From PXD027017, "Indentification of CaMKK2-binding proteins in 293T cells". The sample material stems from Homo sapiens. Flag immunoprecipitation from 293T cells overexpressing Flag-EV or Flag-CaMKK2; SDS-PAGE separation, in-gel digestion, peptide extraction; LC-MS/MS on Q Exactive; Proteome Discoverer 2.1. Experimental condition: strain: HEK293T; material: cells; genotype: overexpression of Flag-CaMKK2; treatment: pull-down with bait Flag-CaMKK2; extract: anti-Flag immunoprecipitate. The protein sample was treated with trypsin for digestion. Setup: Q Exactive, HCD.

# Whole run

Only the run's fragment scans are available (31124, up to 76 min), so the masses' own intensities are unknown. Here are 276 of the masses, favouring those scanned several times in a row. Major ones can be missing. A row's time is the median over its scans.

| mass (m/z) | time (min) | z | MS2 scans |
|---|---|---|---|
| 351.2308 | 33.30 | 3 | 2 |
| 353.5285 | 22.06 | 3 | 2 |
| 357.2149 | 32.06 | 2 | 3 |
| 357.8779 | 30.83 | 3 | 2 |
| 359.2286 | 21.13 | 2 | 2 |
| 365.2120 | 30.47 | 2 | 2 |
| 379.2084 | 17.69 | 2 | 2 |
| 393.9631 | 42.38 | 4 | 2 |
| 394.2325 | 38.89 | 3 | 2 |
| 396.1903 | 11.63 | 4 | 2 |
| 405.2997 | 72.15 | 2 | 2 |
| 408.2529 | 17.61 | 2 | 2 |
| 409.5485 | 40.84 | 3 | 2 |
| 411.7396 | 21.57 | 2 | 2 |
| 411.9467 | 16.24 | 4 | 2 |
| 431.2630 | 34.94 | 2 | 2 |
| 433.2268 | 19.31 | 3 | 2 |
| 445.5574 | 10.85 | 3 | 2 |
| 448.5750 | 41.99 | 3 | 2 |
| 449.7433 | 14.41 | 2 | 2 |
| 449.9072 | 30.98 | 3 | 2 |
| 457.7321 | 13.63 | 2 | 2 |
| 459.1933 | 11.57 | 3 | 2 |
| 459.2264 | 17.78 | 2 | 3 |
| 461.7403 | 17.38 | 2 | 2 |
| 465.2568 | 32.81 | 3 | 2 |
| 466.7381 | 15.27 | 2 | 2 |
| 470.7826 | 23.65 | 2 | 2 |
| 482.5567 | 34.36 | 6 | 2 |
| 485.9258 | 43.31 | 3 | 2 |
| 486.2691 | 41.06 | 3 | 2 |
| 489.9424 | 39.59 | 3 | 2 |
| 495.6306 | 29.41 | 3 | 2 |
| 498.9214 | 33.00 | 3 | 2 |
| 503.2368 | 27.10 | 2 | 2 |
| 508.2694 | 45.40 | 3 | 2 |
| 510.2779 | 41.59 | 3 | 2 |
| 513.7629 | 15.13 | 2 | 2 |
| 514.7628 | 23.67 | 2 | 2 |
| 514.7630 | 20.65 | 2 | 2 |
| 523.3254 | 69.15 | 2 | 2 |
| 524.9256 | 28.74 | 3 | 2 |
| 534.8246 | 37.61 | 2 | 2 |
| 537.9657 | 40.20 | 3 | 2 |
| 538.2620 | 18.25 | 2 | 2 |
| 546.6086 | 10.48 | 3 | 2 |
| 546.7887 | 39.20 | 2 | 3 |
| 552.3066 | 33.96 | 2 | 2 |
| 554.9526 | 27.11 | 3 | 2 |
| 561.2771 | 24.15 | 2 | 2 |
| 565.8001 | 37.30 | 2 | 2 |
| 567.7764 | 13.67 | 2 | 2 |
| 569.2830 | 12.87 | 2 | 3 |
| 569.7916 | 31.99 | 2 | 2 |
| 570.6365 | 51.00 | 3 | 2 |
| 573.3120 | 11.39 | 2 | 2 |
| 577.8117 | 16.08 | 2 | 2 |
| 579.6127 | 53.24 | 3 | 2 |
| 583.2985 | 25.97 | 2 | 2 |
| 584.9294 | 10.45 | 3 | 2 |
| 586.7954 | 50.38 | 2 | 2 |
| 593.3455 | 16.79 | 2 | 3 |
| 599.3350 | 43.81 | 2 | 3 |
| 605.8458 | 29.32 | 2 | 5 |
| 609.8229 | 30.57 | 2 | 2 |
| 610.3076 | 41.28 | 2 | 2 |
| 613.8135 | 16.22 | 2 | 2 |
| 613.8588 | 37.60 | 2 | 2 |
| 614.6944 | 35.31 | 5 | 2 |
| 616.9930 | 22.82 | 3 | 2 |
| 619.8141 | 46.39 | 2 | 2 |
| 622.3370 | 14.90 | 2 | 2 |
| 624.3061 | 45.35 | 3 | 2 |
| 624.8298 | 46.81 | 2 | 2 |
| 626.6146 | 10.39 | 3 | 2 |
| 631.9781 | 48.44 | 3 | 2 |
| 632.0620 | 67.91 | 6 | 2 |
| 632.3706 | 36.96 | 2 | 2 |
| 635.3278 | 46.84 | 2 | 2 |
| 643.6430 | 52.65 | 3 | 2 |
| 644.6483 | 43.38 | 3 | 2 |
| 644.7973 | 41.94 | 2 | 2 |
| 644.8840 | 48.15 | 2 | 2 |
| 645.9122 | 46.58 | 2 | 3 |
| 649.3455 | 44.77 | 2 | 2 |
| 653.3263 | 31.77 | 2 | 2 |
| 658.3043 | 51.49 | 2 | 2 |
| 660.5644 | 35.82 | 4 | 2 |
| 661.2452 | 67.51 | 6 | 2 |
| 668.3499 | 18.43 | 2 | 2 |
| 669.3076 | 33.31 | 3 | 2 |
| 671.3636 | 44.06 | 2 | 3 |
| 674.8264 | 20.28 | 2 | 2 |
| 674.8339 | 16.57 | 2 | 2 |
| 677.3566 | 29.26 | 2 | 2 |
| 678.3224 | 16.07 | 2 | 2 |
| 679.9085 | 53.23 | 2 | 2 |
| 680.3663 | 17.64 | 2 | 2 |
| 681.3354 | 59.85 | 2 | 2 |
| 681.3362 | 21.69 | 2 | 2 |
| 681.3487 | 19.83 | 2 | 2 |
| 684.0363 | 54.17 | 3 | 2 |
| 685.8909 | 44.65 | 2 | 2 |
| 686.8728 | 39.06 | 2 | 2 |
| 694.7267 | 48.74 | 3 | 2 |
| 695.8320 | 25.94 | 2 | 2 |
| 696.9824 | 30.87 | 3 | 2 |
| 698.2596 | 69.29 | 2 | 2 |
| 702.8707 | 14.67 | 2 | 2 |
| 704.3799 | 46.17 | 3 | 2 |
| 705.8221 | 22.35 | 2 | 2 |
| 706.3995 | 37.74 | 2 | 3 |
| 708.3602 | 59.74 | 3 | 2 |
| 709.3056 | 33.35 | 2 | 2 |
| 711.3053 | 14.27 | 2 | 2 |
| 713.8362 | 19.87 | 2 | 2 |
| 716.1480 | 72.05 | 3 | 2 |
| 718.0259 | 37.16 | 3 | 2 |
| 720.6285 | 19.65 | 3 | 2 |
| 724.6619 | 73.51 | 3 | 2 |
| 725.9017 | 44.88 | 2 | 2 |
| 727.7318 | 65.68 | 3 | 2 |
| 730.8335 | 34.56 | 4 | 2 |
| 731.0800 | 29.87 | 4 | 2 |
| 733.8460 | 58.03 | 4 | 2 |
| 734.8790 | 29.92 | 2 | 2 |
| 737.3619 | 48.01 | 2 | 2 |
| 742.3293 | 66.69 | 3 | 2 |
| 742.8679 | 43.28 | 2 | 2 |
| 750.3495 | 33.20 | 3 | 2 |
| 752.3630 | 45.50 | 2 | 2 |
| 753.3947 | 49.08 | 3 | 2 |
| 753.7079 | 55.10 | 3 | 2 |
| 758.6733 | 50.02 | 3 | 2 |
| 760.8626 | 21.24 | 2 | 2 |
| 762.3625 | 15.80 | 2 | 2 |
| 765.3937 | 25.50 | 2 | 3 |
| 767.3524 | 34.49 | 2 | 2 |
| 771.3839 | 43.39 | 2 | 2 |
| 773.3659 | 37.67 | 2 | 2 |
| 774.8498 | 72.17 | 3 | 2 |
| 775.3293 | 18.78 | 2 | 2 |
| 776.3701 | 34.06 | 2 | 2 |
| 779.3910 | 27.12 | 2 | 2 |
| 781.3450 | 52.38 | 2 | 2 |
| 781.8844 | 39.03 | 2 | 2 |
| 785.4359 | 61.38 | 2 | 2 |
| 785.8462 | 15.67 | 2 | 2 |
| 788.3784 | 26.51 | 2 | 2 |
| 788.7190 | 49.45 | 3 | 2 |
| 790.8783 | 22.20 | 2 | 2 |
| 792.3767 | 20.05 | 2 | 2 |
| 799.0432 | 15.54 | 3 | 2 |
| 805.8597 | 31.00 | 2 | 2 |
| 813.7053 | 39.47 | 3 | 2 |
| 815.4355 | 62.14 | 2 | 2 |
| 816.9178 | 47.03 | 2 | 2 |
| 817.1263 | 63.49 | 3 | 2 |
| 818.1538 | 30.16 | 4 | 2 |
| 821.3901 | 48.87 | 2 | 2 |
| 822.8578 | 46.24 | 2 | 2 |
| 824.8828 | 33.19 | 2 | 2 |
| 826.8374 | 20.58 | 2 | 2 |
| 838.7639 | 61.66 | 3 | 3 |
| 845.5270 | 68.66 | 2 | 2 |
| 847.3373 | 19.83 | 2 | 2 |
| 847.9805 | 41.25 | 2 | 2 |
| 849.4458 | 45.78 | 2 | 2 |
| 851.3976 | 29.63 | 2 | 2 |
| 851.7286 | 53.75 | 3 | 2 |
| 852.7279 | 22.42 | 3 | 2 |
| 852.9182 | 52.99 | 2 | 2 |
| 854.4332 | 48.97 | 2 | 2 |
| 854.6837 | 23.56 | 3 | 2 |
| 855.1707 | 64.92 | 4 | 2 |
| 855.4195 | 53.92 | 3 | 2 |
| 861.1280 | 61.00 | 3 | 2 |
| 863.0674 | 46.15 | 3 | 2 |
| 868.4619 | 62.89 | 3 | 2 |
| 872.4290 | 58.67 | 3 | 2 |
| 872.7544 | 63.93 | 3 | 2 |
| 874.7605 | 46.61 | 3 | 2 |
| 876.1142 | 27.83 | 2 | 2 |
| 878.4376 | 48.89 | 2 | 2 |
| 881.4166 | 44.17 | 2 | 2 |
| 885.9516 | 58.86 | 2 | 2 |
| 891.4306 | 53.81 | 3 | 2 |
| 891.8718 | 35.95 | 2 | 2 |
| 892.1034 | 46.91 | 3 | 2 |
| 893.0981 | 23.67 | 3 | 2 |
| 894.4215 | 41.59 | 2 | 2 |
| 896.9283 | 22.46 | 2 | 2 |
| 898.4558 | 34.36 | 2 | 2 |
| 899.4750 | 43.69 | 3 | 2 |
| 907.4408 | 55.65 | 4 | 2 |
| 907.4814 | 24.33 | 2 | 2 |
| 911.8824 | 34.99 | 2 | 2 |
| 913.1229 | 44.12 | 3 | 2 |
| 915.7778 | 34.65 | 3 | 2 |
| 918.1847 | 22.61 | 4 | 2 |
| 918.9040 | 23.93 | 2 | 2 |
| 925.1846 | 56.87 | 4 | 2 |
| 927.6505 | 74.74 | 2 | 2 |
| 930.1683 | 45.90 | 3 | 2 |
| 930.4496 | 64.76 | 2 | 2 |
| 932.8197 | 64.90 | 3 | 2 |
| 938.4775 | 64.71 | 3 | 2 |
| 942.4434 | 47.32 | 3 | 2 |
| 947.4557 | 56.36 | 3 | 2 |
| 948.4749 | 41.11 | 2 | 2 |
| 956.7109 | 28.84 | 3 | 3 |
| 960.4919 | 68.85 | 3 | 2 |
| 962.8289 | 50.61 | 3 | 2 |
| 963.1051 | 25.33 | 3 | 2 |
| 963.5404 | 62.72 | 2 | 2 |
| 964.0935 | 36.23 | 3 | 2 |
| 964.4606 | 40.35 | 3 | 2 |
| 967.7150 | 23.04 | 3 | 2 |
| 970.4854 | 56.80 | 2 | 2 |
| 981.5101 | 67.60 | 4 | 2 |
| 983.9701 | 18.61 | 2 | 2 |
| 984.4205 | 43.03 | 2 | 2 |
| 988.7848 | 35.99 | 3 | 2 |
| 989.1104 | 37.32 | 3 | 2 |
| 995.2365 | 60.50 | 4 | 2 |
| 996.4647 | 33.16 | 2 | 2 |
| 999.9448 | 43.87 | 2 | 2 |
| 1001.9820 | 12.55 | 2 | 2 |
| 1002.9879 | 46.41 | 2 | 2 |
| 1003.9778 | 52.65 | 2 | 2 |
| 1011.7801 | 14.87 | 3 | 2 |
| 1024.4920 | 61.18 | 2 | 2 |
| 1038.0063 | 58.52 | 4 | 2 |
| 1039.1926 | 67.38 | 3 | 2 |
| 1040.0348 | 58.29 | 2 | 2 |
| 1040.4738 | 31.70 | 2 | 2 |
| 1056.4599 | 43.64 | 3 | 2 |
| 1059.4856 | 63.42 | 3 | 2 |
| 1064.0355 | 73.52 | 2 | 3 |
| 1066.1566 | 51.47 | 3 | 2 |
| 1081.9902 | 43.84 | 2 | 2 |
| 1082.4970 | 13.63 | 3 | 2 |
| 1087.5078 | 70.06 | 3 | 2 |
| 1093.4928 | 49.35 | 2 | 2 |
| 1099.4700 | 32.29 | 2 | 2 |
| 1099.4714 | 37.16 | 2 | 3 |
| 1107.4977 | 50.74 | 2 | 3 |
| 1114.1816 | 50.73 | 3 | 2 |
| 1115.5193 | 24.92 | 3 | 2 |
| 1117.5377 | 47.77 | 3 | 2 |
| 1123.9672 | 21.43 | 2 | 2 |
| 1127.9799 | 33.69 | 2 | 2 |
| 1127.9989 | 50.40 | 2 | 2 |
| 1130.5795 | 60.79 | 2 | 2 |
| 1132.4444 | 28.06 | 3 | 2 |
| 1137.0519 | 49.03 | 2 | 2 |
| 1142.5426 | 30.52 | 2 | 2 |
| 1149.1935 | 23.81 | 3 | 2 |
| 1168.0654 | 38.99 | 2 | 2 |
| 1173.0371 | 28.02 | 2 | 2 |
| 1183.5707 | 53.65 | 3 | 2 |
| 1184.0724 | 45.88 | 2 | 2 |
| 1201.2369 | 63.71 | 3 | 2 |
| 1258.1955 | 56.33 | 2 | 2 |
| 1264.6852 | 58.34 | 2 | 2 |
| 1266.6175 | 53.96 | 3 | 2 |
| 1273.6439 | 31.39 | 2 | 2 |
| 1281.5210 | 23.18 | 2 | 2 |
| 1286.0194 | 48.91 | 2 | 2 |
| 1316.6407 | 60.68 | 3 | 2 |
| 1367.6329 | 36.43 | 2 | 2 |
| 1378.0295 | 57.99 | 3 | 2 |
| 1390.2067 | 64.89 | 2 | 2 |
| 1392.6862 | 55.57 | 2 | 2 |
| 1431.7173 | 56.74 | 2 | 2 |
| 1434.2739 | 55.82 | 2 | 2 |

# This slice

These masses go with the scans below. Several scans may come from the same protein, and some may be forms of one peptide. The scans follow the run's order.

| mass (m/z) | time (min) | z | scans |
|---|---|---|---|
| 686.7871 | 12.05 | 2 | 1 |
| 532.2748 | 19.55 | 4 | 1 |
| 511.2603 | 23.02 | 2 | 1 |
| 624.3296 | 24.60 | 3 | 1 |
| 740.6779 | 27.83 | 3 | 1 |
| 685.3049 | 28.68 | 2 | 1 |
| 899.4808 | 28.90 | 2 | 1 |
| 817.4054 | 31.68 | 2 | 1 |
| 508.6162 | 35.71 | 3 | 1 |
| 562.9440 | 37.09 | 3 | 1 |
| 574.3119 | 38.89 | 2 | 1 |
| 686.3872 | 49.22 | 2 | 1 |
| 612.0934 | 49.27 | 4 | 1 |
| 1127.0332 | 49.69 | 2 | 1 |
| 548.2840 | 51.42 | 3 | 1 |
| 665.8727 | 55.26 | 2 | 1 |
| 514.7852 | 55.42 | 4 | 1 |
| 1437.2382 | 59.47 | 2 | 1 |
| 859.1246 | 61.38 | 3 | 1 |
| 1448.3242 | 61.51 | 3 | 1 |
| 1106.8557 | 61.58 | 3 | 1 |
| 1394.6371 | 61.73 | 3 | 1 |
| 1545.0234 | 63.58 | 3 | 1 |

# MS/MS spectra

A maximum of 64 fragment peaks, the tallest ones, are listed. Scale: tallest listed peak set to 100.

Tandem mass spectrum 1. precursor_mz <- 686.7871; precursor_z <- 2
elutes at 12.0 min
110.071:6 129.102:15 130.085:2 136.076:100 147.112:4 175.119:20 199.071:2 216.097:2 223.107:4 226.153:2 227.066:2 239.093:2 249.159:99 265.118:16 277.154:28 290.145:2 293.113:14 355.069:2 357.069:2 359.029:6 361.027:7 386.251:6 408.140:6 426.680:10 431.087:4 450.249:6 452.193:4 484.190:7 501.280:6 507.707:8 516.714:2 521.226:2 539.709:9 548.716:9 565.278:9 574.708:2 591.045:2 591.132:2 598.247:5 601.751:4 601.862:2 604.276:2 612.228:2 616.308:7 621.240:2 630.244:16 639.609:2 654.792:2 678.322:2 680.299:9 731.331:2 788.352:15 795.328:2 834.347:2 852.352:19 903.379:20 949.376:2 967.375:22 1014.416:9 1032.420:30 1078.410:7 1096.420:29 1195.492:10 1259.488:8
Best hit: IYEDGDDDM[+15.9949]KR - high, 99%
Labelled peaks: 136.076: imm(Y), 175.119: y1, 249.159: a2, 265.118: internal YE-CO, 277.154: b2, 293.113: internal YE, 386.251: y3-CH4SO, 408.140: internal YED, 426.680: y7^2, 450.249: y3, 452.193: y8-CH4SO^2, 484.190: y8^2, 501.280: y4-CH4SO, 516.714: y9-CH4SO^2, 521.226: b4, 539.709: y9-H2O^2, 548.716: y9^2, 565.278: y4, 598.247: y10-CH4SO^2, 616.308: y5-CH4SO, 621.240: y10-H2O^2, 630.244: y10^2, 654.792: p-CH4SO^2, 680.299: y5, 731.331: y6-CH4SO, 788.352: y7-CH4SO, 795.328: y6, 834.347: y7-H2O, 852.352: y7, 903.379: y8-CH4SO, 949.376: y8-H2O, 967.375: y8, 1032.420: y9-CH4SO, 1078.410: y9-H2O, 1096.420: y9, 1195.492: y10-CH4SO, 1259.488: y10

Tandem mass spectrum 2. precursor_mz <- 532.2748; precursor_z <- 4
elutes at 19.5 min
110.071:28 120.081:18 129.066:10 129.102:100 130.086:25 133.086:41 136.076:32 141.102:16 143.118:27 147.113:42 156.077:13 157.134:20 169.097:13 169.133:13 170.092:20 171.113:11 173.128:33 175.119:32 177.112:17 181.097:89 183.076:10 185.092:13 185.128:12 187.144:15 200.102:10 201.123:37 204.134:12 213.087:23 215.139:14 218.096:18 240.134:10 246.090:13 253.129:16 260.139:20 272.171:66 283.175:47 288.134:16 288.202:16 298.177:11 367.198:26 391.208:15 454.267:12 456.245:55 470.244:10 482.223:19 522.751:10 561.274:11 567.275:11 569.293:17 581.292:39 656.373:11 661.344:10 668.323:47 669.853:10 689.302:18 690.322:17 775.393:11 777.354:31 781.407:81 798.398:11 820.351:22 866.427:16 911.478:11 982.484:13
Best hit: KLETNPDIKPSNVEPME[+57.0215]K - very low, 20% or KLETNPDIKPSNVEPM[+57.0215]EK - very low, 15%
Labelled peaks, taking the likeliest candidate: 129.102: y1-H2O, 130.086: y1-NH3, 147.113: y1, 177.112: b3-H2O^2, 454.267: b4-H2O, 456.245: b8^2, 561.274: y4, 569.293: b5-NH3, 690.322: y5, 798.398: b7, 911.478: b8

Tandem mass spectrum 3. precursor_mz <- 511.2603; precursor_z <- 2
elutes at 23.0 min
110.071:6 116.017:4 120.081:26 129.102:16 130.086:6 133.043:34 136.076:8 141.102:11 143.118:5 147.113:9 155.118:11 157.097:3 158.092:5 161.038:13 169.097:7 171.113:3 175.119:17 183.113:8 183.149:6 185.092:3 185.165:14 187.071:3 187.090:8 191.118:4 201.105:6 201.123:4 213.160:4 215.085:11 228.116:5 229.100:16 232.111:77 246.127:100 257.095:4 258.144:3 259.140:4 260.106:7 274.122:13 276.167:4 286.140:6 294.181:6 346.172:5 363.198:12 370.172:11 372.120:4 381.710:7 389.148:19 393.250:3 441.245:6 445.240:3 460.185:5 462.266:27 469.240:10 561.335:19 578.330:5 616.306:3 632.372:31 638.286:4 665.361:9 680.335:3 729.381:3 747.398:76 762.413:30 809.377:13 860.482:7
Best hit: C[+57.0215]VPSGGAVFK - fairly high, 95%
Labelled peaks: 120.081: imm(F), 129.102: y1-H2O, 130.086: y1-NH3, 133.043: a1, 147.113: y1, 232.111: a2, 260.106: b2, 294.181: y2, 370.172: internal PSGGA, 381.710: y8^2, 393.250: y3, 469.240: internal PSGGAV, 578.330: y6, 665.361: y7, 762.413: y8
Another precursor seems to contribute: C[+57.0215]LDAVVSTR/2 at m/z 510.76, with 175.119: y1, 274.122: b2, 276.167: y2, 363.198: y3, 389.148: b3, 460.185: b4, 462.266: y4, 561.335: y5, 632.372: y6, 747.398: y7, 860.482: y8

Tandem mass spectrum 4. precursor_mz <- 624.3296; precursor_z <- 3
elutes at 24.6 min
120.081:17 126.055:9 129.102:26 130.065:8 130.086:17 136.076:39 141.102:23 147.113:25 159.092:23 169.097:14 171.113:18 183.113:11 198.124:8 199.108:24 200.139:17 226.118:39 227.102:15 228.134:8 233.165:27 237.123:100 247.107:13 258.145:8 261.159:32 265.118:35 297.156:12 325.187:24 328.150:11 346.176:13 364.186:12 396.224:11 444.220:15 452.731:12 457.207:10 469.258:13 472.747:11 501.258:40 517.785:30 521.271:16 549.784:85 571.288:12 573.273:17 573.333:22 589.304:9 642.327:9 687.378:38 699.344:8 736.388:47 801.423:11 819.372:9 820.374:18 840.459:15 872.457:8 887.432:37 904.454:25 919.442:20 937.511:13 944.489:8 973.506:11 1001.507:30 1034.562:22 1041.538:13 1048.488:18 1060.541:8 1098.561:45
Best hit: APQVYTIPPPK[+57.0215]EQM[+15.9949]AK - very low, 20% or APQVYTIPPPKE[+57.0215]QM[+15.9949]AK - very low, 15%
Labelled peaks, taking the likeliest candidate: 129.102: y1-H2O, 130.086: y1-NH3, 136.076: imm(Y), 141.102: a2, 147.113: y1, 169.097: b2, 200.139: y2-H2O, 297.156: b3, 325.187: internal PQV, 346.176: internal VYT-H2O, 364.186: internal VYT, 396.224: b4, 444.220: y7-NH3^2, 452.731: y7^2, 469.258: y8-CH4SO^2, 501.258: y8^2, 517.785: y9-CH4SO^2, 549.784: y9^2, 642.327: b6-H2O, 840.459: y7-CH4SO, 887.432: y7-NH3, 904.454: y7, 937.511: y8-CH4SO, 1001.507: y8, 1034.562: y9-CH4SO, 1098.561: y9

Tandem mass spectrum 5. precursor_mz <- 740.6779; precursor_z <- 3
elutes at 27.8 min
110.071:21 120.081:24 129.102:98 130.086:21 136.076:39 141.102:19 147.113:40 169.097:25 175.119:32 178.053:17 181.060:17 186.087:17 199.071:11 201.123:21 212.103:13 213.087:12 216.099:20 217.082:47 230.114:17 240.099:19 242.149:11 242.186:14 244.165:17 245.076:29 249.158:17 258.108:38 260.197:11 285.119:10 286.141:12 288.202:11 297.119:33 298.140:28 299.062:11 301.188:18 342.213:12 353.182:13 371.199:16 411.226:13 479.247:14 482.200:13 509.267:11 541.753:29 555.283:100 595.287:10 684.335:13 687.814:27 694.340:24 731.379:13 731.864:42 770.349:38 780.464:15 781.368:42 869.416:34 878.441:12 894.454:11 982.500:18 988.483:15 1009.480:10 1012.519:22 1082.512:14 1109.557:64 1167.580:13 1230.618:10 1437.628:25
Best hit: DEPAELKPDSEDLSSQSSASK - fairly high, 90%
Labelled peaks: 129.102: y1-H2O, 130.086: y1-NH3, 147.113: y1, 217.082: a2, 245.076: b2, 298.140: internal EPA, 411.226: internal PAEL, 479.247: y5, 541.753: b10^2, 694.340: y7, 781.368: y8, 894.454: y9, 988.483: y19^2, 1009.480: y10, 1082.512: b10, 1437.628: y14
Another precursor seems to contribute: QGQGQLVTC[+57.0215]SGAFK/2 at m/z 740.86, with 186.087: b2, 770.349: y7, 869.416: y8, 982.500: y9, 1167.580: y11

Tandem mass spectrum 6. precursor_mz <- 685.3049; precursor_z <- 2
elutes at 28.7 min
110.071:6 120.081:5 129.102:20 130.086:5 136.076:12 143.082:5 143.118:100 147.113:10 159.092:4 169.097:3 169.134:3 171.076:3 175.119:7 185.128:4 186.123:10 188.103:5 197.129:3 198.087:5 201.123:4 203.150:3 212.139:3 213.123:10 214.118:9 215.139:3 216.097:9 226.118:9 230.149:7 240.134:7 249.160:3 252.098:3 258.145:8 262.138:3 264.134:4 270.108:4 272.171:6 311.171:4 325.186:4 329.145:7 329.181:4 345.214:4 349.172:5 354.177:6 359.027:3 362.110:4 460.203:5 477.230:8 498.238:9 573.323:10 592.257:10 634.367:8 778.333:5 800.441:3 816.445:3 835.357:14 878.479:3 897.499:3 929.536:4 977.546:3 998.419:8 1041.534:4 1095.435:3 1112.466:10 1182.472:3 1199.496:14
Best hit: [+57.0215]-ISNYGWDQSDK - fairly high, 85%
Labelled peaks: 129.102: y1-H2O, 130.086: y1-NH3, 136.076: imm(Y), 143.118: a1, 147.113: y1, 159.092: imm(W), 188.103: internal QS-CO, 198.087: internal QS-H2O, 216.097: internal QS, 230.149: a2, 240.134: b2-H2O, 258.145: b2, 262.138: y2, 349.172: y3, 354.177: b3-H2O, 460.203: y4-NH3, 477.230: y4, 592.257: y5, 778.333: y6, 835.357: y7, 998.419: y8, 1095.435: y9-NH3, 1112.466: y9, 1182.472: y10-NH3, 1199.496: y10

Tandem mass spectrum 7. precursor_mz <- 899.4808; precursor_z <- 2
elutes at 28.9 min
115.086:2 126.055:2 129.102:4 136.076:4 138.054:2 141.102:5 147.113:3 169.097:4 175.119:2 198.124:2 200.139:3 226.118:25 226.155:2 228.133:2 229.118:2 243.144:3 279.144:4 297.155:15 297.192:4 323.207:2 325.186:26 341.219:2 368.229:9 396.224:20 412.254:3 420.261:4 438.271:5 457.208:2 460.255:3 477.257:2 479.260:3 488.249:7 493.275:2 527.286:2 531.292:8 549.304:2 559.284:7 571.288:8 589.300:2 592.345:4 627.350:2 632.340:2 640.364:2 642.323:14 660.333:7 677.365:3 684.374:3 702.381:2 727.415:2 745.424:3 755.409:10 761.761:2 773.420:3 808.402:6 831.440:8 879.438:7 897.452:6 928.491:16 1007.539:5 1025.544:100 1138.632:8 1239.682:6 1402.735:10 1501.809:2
Best hit: APQVYTIPPPKEQMAK - high, 99%
Labelled peaks: 129.102: y1-H2O, 136.076: imm(Y), 141.102: a2, 147.113: y1, 169.097: b2, 198.124: internal PQ-CO, 200.139: y2-H2O, 226.118: internal PQ, 226.155: internal PK, 228.133: internal QV, 279.144: b3-H2O, 297.155: b3, 323.207: internal PPK, 325.186: internal PQV, 368.229: a4, 396.224: b4, 420.261: internal PPPK, 488.249: internal PQVY, 531.292: a5, 549.304: internal PPPKE, 559.284: b5, 589.300: internal PQVYT, 632.340: a6, 642.323: b6-H2O, 660.333: b6, 677.365: internal PPPKEQ, 702.381: internal PQVYTI, 745.424: a7, 755.409: b7-H2O, 773.420: b7, 831.440: y7, 928.491: y8, 1007.539: y9-H2O, 1025.544: y9, 1138.632: y10, 1239.682: y11, 1402.735: y12, 1501.809: y13

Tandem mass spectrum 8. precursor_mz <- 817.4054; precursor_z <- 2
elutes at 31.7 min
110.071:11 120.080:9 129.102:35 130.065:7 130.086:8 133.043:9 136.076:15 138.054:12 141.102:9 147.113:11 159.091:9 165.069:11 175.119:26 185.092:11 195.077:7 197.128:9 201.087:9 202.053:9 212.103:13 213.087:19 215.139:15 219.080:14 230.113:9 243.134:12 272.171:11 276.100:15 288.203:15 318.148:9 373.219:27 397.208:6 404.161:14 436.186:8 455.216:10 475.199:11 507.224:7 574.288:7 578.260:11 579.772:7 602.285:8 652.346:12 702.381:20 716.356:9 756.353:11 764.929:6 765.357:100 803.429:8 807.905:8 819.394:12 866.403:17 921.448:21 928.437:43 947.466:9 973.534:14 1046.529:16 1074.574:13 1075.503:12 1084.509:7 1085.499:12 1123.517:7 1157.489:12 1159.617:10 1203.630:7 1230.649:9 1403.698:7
Best hit: M[+15.9949]QQALVQLQAAC[+57.0215]EK - high, 99%
Labelled peaks: 129.102: y1-H2O, 130.086: y1-NH3, 133.043: imm(C(cam)), 147.113: y1, 212.103: b2-CH4SO, 276.100: b2, 404.161: b3, 436.186: y3, 475.199: b4, 507.224: y4, 578.260: y5, 819.394: y7, 947.466: y8, 1046.529: y9, 1159.617: y10, 1230.649: y11

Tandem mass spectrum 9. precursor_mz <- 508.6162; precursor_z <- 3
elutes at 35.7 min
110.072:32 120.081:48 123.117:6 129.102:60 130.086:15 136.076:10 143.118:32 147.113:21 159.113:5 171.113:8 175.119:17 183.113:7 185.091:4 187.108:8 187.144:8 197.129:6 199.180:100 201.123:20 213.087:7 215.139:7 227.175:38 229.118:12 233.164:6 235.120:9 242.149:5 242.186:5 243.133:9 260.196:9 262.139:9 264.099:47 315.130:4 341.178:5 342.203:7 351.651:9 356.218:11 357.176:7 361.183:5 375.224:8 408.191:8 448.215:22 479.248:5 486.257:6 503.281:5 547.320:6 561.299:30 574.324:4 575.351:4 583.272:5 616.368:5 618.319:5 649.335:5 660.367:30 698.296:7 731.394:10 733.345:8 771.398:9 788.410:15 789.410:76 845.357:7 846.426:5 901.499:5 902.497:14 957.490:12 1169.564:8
Best hit: IIKPDPEDLQLDK - high, 99%
Labelled peaks: 129.102: y1-H2O, 130.086: y1-NH3, 147.113: y1, 199.180: a2, 227.175: b2, 262.139: y2, 357.176: internal DLQ, 375.224: y3, 479.248: y8^2, 486.257: y4-NH3, 503.281: y4, 583.272: internal PEDLQ, 616.368: y5, 649.335: y11^2, 731.394: y6, 957.490: y8, 1169.564: y10

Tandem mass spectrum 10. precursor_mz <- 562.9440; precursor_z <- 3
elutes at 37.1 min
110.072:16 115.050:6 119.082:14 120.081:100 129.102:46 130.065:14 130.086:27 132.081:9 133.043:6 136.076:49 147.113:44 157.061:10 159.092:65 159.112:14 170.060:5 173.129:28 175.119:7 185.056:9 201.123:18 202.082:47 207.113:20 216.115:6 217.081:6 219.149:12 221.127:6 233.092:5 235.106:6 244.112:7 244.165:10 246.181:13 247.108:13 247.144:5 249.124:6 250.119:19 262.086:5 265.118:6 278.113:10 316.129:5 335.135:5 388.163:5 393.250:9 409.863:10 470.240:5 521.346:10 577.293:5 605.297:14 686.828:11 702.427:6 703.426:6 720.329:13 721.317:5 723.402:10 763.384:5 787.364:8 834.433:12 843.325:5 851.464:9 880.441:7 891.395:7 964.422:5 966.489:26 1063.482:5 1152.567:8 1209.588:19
Best hit: ISNYGWDQSDKFVK - high, 99%
Labelled peaks: 120.081: imm(F), 129.102: y1-H2O, 130.086: y1-NH3, 136.076: imm(Y), 147.113: y1, 159.092: imm(W), 173.129: a2, 201.123: b2, 202.082: internal SN, 219.149: internal FV-CO, 246.181: y2, 247.144: internal FV, 250.119: internal NY-CO, 278.113: internal NY, 335.135: internal NYG, 393.250: y3, 521.346: y4, 605.297: y10^2, 686.828: y11^2, 723.402: y6, 787.364: y13^2, 834.433: y7-NH3, 851.464: y7, 964.422: b8, 966.489: y8, 1152.567: y9, 1209.588: y10

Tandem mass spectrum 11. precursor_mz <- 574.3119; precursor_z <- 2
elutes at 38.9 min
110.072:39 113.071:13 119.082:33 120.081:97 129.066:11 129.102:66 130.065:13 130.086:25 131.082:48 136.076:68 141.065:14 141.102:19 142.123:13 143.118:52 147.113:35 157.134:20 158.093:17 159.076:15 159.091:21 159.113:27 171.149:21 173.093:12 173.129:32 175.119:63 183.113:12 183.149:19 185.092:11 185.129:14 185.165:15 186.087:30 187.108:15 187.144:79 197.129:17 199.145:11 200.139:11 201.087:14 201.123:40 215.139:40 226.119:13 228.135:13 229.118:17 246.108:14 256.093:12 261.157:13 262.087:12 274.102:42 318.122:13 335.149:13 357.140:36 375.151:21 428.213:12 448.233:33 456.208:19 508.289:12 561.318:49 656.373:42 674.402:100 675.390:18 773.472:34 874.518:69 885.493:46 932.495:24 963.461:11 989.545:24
Best hit: [+57.0215]-TDTVLILC[+57.0215]R - fairly high, 85%
Labelled peaks: 131.082: a1, 158.093: y1-NH3, 159.076: b1, 175.119: y1, 246.108: a2, 256.093: b2-H2O, 274.102: b2, 318.122: y2-NH3, 335.149: y2, 357.140: b3-H2O, 375.151: b3, 448.233: y3, 456.208: b4-H2O, 561.318: y4, 674.402: y5, 773.472: y6, 874.518: y7, 989.545: y8

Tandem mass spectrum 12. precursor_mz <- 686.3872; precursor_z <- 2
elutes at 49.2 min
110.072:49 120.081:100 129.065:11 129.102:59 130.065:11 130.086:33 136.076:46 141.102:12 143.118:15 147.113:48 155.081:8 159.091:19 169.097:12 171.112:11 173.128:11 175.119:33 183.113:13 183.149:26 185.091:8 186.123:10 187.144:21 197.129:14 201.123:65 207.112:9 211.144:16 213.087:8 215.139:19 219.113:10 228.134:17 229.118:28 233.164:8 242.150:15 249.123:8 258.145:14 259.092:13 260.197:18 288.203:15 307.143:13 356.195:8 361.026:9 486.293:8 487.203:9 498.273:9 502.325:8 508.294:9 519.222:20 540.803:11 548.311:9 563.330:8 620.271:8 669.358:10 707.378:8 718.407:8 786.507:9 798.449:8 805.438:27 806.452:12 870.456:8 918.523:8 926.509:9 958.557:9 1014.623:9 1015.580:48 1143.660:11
Best hit: DLEEVK[+57.0215]VLLEK - medium, 75%
Labelled peaks: 129.102: y1-H2O, 130.086: y1-NH3, 147.113: y1, 201.123: a2, 229.118: b2, 258.145: y2-H2O, 487.203: b4, 502.325: y4, 563.330: y9-H2O^2, 786.507: y6, 870.456: b7, 1014.623: y8, 1143.660: y9

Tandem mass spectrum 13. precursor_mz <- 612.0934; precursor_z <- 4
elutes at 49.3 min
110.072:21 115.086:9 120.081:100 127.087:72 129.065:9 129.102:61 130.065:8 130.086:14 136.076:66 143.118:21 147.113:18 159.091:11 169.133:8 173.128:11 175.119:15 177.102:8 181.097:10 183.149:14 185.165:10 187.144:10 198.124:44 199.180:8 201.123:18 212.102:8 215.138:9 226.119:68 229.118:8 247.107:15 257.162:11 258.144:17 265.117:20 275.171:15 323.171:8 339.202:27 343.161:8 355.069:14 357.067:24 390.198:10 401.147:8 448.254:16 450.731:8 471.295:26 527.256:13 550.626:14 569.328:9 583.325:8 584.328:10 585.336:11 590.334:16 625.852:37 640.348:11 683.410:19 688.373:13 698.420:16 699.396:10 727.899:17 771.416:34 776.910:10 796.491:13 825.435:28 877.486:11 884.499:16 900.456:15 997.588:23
Best hit: VKPTGSILPPQLLNSPYLHDQK - fairly high, 90%
Labelled peaks: 110.072: imm(H), 129.102: y1-H2O, 130.086: y1-NH3, 136.076: imm(Y), 147.113: y1, 257.162: y2-H2O, 258.144: y2-NH3, 275.171: y2, 323.171: internal PPQ, 339.202: internal PQL, 343.161: internal PTGS, 390.198: y3, 450.731: y7^2, 527.256: y4, 550.626: y14^3, 569.328: internal PTGSIL, 683.410: b7, 776.910: y13^2, 796.491: b8, 825.435: y14^2, 900.456: y7

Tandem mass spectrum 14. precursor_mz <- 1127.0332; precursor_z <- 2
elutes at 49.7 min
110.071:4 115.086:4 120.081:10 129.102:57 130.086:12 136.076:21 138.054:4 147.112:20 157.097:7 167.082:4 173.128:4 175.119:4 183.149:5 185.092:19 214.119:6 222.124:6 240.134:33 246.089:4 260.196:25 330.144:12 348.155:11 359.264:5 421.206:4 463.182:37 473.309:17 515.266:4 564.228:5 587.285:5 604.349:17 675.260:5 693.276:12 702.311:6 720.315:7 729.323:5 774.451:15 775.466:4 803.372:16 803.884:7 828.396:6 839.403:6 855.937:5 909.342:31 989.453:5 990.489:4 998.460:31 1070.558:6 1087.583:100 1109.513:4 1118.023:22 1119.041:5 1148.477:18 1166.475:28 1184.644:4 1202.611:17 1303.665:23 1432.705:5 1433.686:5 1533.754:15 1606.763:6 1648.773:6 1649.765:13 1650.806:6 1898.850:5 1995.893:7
Best hit: EKPSYDTETDPSEGLMNVLK - high, 99%
Labelled peaks: 129.102: y1-H2O, 130.086: y1-NH3, 136.076: imm(Y), 147.112: y1, 157.097: internal PS-CO, 167.082: internal PS-H2O, 185.092: internal PS, 214.119: internal NV, 240.134: b2-H2O, 246.089: internal MN, 260.196: y2, 330.144: internal PSY-H2O, 348.155: internal PSY, 359.264: y3, 463.182: internal PSYD, 473.309: y4, 564.228: internal PSYDT, 587.285: b5-H2O, 604.349: y5, 693.276: internal PSYDTE, 702.311: b6-H2O, 720.315: b6, 774.451: y7, 803.372: b7-H2O, 989.453: y18-H2O^2, 998.460: y18^2, 1070.558: y10-NH3, 1087.583: y10, 1118.023: p-H2O^2, 1148.477: b10-H2O, 1166.475: b10, 1202.611: y11, 1303.665: y12, 1432.705: y13, 1533.754: y14, 1648.773: y15, 1898.850: y17, 1995.893: y18

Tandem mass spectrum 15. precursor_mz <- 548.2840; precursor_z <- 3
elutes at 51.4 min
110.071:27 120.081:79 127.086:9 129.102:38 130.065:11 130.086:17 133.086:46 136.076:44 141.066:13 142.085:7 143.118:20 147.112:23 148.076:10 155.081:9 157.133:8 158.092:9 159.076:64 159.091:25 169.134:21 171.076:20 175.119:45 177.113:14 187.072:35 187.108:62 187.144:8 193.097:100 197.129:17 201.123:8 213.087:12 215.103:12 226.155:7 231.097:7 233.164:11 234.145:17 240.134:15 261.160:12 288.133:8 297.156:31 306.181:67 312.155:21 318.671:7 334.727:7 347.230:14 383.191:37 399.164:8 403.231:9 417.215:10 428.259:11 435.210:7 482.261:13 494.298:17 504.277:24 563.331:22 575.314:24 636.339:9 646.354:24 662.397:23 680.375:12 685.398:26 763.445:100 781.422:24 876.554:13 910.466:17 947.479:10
Best hit: DVPVDAVATEAATIDR - high, 99%
Labelled peaks: 158.092: y1-NH3, 175.119: y1, 187.108: a2, 215.103: b2, 312.155: b3, 403.231: y3, 504.277: y4, 575.314: y5, 646.354: y6, 947.479: y9

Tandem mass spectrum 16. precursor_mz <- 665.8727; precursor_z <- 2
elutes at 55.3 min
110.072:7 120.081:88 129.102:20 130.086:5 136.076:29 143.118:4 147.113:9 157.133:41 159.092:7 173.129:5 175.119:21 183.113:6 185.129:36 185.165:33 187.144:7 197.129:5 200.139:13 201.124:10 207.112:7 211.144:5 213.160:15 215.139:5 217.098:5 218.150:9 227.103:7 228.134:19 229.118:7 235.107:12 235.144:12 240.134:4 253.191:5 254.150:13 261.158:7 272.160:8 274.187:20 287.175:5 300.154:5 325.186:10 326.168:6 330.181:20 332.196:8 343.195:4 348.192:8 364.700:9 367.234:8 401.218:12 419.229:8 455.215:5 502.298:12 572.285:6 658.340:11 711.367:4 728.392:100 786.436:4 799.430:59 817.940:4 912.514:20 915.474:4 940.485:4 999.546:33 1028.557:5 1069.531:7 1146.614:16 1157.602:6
Best hit: ALFSLAPEVEVR - high, 99%
Labelled peaks: 120.081: imm(F), 157.133: a2, 173.129: internal SL-CO, 175.119: y1, 183.113: internal SL-H2O, 185.129: b2, 201.124: internal SL, 207.112: internal FS-CO, 217.098: internal FS-H2O, 227.103: internal PE, 229.118: internal EV, 235.107: internal FS, 254.150: internal SLA-H2O, 261.158: internal LF, 272.160: internal SLA, 274.187: y2, 326.168: internal PEV, 330.181: internal LFS-H2O, 332.196: b3, 348.192: internal LFS, 364.700: y6^2, 401.218: b4-H2O, 419.229: b4, 455.215: internal PEVE, 502.298: y4, 711.367: y6-NH3, 728.392: y6, 799.430: y7, 912.514: y8, 999.546: y9, 1146.614: y10

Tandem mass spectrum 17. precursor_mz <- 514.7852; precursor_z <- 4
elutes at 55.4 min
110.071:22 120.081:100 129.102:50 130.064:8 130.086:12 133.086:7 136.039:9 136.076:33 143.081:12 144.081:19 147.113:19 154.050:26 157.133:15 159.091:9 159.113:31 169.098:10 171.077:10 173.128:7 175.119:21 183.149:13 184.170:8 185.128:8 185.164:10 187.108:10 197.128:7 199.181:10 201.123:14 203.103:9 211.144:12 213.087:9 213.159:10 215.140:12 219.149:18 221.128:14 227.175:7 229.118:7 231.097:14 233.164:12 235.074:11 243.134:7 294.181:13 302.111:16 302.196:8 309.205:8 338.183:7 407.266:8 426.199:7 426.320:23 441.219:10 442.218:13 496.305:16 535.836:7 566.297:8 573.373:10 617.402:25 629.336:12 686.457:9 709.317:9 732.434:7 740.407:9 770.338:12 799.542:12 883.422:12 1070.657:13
Best hit: SM[+15.9949]SVDLSHIPLKDPLLFK - fairly high, 90%
Labelled peaks: 110.071: imm(H), 120.081: imm(F), 129.102: y1-H2O, 130.086: y1-NH3, 147.113: y1, 171.077: b2-CH4SO, 235.074: b2, 294.181: y2, 309.205: y5^2, 338.183: internal LSH, 407.266: y3, 535.836: y9^2, 617.402: y5, 732.434: y6, 1070.657: y9

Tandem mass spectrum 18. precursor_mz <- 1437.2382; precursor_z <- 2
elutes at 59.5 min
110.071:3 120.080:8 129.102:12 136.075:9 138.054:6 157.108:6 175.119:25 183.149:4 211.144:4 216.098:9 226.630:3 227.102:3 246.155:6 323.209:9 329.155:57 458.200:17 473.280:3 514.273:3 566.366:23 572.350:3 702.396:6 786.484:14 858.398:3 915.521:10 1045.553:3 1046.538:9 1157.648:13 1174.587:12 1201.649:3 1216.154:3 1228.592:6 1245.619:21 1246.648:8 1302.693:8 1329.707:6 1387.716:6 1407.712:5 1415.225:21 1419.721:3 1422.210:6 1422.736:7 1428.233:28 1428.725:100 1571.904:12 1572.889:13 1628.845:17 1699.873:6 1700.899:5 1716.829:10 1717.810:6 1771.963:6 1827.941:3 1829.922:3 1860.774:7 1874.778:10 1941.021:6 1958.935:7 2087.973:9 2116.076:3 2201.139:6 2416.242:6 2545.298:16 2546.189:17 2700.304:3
Best hit: RGDESQFLLQAPGSTELEELTVQVAR - high, 99%
Labelled peaks: 120.080: imm(F), 157.108: y1-H2O, 175.119: y1, 216.098: internal SQ, 246.155: y2, 329.155: b3, 458.200: b4, 473.280: y4, 572.350: y5, 786.484: y7, 915.521: y8, 1046.538: b9, 1157.648: y10, 1174.587: b10, 1228.592: b11-NH3, 1245.619: b11, 1387.716: y12, 1428.233: p-H2O^2, 1428.725: p-NH3^2, 1628.845: y15, 1699.873: y16, 1716.829: b16, 1827.941: y17, 1829.922: b17, 1941.021: y18, 1958.935: b18, 2087.973: b19, 2201.139: y20, 2416.242: y22, 2545.298: y23, 2700.304: y25-NH3

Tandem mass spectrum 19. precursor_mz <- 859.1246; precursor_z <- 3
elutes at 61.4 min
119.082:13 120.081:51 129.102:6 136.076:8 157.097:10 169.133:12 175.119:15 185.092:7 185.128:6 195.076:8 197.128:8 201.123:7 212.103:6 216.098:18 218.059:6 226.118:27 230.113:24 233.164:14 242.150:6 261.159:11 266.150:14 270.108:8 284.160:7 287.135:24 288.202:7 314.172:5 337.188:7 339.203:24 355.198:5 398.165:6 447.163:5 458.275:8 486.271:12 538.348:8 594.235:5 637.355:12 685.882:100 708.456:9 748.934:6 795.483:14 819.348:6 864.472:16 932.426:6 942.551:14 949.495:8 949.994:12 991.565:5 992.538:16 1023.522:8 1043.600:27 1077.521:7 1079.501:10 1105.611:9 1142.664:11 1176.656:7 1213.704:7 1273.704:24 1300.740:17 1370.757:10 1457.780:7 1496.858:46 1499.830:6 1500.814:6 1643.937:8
Best hit: TQGC[+57.0215]FPQLFPVSAVTFSGIHLLR - high, 99%
Labelled peaks: 120.081: imm(F), 169.133: internal PV-CO, 175.119: y1, 197.128: internal PV, 201.123: internal VT, 212.103: b2-H2O, 218.059: internal GC[+57.0215], 226.118: internal PQ, 230.113: b2, 233.164: internal LF-CO, 242.150: internal QL, 261.159: internal LF, 266.150: internal PVS-H2O, 270.108: b3-NH3, 284.160: internal PVS, 287.135: b3, 288.202: y2, 339.203: internal PQL, 355.198: internal PVSA, 447.163: b4, 486.271: internal FPQL, 538.348: y4, 594.235: b5, 708.456: y6, 748.934: y14^2, 795.483: y7, 819.348: b7, 932.426: b8, 942.551: y8, 991.565: y18^2, 1043.600: y9, 1079.501: b9, 1142.664: y10, 1213.704: y11, 1300.740: y12, 1496.858: y14, 1643.937: y15

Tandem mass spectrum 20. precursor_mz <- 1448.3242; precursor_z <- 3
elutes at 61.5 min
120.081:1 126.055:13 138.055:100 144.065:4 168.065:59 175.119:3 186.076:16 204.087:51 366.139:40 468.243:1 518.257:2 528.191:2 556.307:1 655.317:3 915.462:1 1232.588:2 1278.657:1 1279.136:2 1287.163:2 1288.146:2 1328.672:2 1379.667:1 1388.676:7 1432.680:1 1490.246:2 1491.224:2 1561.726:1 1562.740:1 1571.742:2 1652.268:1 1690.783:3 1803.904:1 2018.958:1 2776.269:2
Best hit: VTQNLTLIEESLTSEFIHDIDR carrying about 1769 Da of N-glycan of unsettled composition, taking the precursor as the M+1 isotope peak - fairly high, 90%
Labelled peaks: 120.081: imm(F), 138.055: ox HexNAc fragment, 144.065: ox HexNAc fragment, 168.065: ox HexNAc-2H2O, 175.119: y1, 186.076: ox HexNAc-H2O, 204.087: ox HexNAc, 366.139: ox HexHexNAc, 518.257: y4, 528.191: ox Hex2HexNAc, 556.307: b5, 655.317: y5, 915.462: y7, 1232.588: y10, 1287.163: Y0^2, 1328.672: y11-NH3, 1388.676: Y1^2, 1432.680: y12, 1490.246: Y2^2, 1561.726: y13, 1562.740: y13 isotope, 1652.268: Y4^2, 1690.783: y14, 1803.904: y15

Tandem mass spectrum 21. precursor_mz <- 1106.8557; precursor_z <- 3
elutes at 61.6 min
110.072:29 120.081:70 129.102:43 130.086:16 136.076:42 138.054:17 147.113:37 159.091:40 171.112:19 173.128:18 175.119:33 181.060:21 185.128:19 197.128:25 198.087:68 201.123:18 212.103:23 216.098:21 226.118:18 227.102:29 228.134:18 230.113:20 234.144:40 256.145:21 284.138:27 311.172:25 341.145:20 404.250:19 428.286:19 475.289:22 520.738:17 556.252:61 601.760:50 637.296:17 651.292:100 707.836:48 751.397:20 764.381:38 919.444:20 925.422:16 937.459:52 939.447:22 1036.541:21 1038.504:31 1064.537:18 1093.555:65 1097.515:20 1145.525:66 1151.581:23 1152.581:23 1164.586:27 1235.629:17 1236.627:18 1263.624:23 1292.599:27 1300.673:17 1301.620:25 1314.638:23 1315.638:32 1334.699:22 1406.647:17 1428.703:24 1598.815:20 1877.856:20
Best hit: SVTQATQTSPGVPWPSQSANFPEFSFDFTR selected as M+2 - very low, 30% or SVTQATQTSPGVPWPSQ[+0.9840]SANFPEFSFDFTR selected as M+1 - very low, 20%
Labelled peaks, taking the likeliest candidate: 120.081: imm(F), 159.091: imm(W), 175.119: y1, 919.444: y7, 1145.525: y9, 1236.627: b13-H2O, 1292.599: y10, 1406.647: y11

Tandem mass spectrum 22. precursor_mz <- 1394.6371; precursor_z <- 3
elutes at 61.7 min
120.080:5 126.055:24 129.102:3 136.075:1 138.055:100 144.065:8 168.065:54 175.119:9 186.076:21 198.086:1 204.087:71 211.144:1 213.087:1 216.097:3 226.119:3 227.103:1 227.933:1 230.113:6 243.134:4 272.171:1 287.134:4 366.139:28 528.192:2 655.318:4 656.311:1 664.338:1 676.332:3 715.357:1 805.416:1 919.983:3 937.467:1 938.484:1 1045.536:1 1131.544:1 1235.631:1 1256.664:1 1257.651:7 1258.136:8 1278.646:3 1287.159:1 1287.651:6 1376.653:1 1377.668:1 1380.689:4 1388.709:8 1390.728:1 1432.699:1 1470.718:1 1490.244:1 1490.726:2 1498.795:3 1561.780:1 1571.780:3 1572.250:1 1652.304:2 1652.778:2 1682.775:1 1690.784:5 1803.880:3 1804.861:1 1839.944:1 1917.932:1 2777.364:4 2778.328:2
Best hit: VTQNLTLIEESLTSEFIHDIDR, glycosylated (about 1607 Da of glycan, composition uncertain), taking the precursor as the M+2 isotope peak - fairly high, 90%
Labelled peaks: 120.080: imm(F), 138.055: ox HexNAc fragment, 144.065: ox HexNAc fragment, 168.065: ox HexNAc-2H2O, 175.119: y1, 186.076: ox HexNAc-H2O, 204.087: ox HexNAc, 230.113: internal TQ, 243.134: internal IE, 366.139: ox HexHexNAc, 528.192: ox Hex2HexNAc, 655.318: y5, 664.338: y11-H2O^2, 1131.544: y9, 1287.159: Y0^2, 1388.709: Y1^2, 1432.699: y12, 1490.244: Y2^2, 1652.304: Y4^2, 1690.784: y14, 1803.880: y15

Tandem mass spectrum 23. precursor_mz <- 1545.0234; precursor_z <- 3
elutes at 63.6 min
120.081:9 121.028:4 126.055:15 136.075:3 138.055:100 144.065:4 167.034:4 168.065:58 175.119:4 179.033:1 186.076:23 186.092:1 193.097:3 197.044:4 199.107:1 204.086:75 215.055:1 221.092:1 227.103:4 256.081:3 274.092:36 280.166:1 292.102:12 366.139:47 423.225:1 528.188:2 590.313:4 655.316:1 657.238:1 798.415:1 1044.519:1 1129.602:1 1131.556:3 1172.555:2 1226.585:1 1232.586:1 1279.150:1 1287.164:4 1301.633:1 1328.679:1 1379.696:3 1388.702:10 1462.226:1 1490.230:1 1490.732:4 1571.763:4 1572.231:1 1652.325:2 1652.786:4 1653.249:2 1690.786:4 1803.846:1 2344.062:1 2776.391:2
Best hit: VTQNLTLIEESLTSEFIHDIDR with an N-glycan of about 2060 Da, composition not settled - fairly high, 90%
Labelled peaks: 120.081: imm(F), 138.055: ox HexNAc fragment, 144.065: ox HexNAc fragment, 168.065: ox HexNAc-2H2O, 175.119: y1, 186.076: ox HexNAc-H2O, 204.086: ox HexNAc, 274.092: ox NeuAc-H2O, 292.102: ox NeuAc, 366.139: ox HexHexNAc, 528.188: ox Hex2HexNAc, 655.316: y5, 657.238: ox HexHexNAcNeuAc, 1044.519: y8, 1131.556: y9, 1232.586: y10, 1287.164: Y0^2, 1388.702: Y1^2, 1490.230: Y2^2, 1490.732: Y2^2 isotope, 1690.786: y14, 1803.846: y15, 2776.391: Y1

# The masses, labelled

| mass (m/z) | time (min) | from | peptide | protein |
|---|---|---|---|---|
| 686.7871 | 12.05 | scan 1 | IYEDGDDDM[+15.9949]KR | CACYBP |
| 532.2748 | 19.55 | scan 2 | KLETNPDIKPSNVEPME[+57.0215]K (only a guess) | GNL3, if the peptide is right |
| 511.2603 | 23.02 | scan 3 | C[+57.0215]VPSGGAVFK | CFAP298 |
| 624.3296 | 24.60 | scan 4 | APQVYTIPPPK[+57.0215]EQM[+15.9949]AK (only a guess) | - |
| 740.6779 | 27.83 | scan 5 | DEPAELKPDSEDLSSQSSASK | RNF20 |
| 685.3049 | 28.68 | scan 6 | [+57.0215]-ISNYGWDQSDK | CACYBP |
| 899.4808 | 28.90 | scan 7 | APQVYTIPPPKEQMAK | - |
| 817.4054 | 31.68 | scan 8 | M[+15.9949]QQALVQLQAAC[+57.0215]EK | AMOT |
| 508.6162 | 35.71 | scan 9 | IIKPDPEDLQLDK | DDX59 |
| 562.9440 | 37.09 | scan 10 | ISNYGWDQSDKFVK | CACYBP |
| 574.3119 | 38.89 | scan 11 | [+57.0215]-TDTVLILC[+57.0215]R | CACYBP |
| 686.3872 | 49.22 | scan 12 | DLEEVK[+57.0215]VLLEK (uncertain) | CACYBP, if the peptide is right |
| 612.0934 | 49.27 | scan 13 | VKPTGSILPPQLLNSPYLHDQK | DDX59 |
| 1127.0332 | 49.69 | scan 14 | EKPSYDTETDPSEGLMNVLK | CACYBP |
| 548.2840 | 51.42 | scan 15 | DVPVDAVATEAATIDR | DDX59 |
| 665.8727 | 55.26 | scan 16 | ALFSLAPEVEVR | GTPBP8 |
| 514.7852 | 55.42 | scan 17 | SM[+15.9949]SVDLSHIPLKDPLLFK | BLTP3B |
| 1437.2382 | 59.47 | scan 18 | RGDESQFLLQAPGSTELEELTVQVAR | CFAP298 |
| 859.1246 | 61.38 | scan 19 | TQGC[+57.0215]FPQLFPVSAVTFSGIHLLR | GTPBP8 |
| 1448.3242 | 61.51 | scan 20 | VTQNLTLIEESLTSEFIHDIDR plus an N-glycan near 1769 Da; its composition is open, taking the precursor as the M+1 isotope peak | SERPINF1 of Bos taurus, a contaminant |
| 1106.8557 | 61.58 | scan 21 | SVTQATQTSPGVPWPSQSANFPEFSFDFTR selected as M+2 (only a guess) | BLTP3B, if the peptide is right |
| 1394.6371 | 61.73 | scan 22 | VTQNLTLIEESLTSEFIHDIDR with an N-glycan of about 1607 Da, composition not settled, taking the precursor as the M+2 isotope peak | SERPINF1 of Bos taurus, a contaminant |
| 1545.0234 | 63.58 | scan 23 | VTQNLTLIEESLTSEFIHDIDR carrying about 2060 Da of N-glycan of unsettled composition | SERPINF1 of Bos taurus, a contaminant |

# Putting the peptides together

- Scans 1, 6, 10, 11 and 14: 5 peptides of Calcyclin-binding protein (CACYBP, Q9HB71). These scans cover residues 75-88, 147-155, 177-196 and 198-208 of its 228 residues. Scan 12 may belong here too.
- Scans 3 and 18: 2 peptides of Cilia- and flagella-associated protein 298 (CFAP298, P57076). These scans cover residues 8-33 and 83-92 of its 290 residues.
- Scans 9, 13 and 15: 3 peptides of Probable ATP-dependent RNA helicase DDX59 (DDX59, Q5T1V6). These scans cover residues 24-36, 39-54 and 564-585 of its 619 residues.
- Scans 16 and 19: 2 peptides of GTP-binding protein 8 (GTPBP8, Q8N3Z3). These scans cover residues 129-140 and 251-273 of its 284 residues.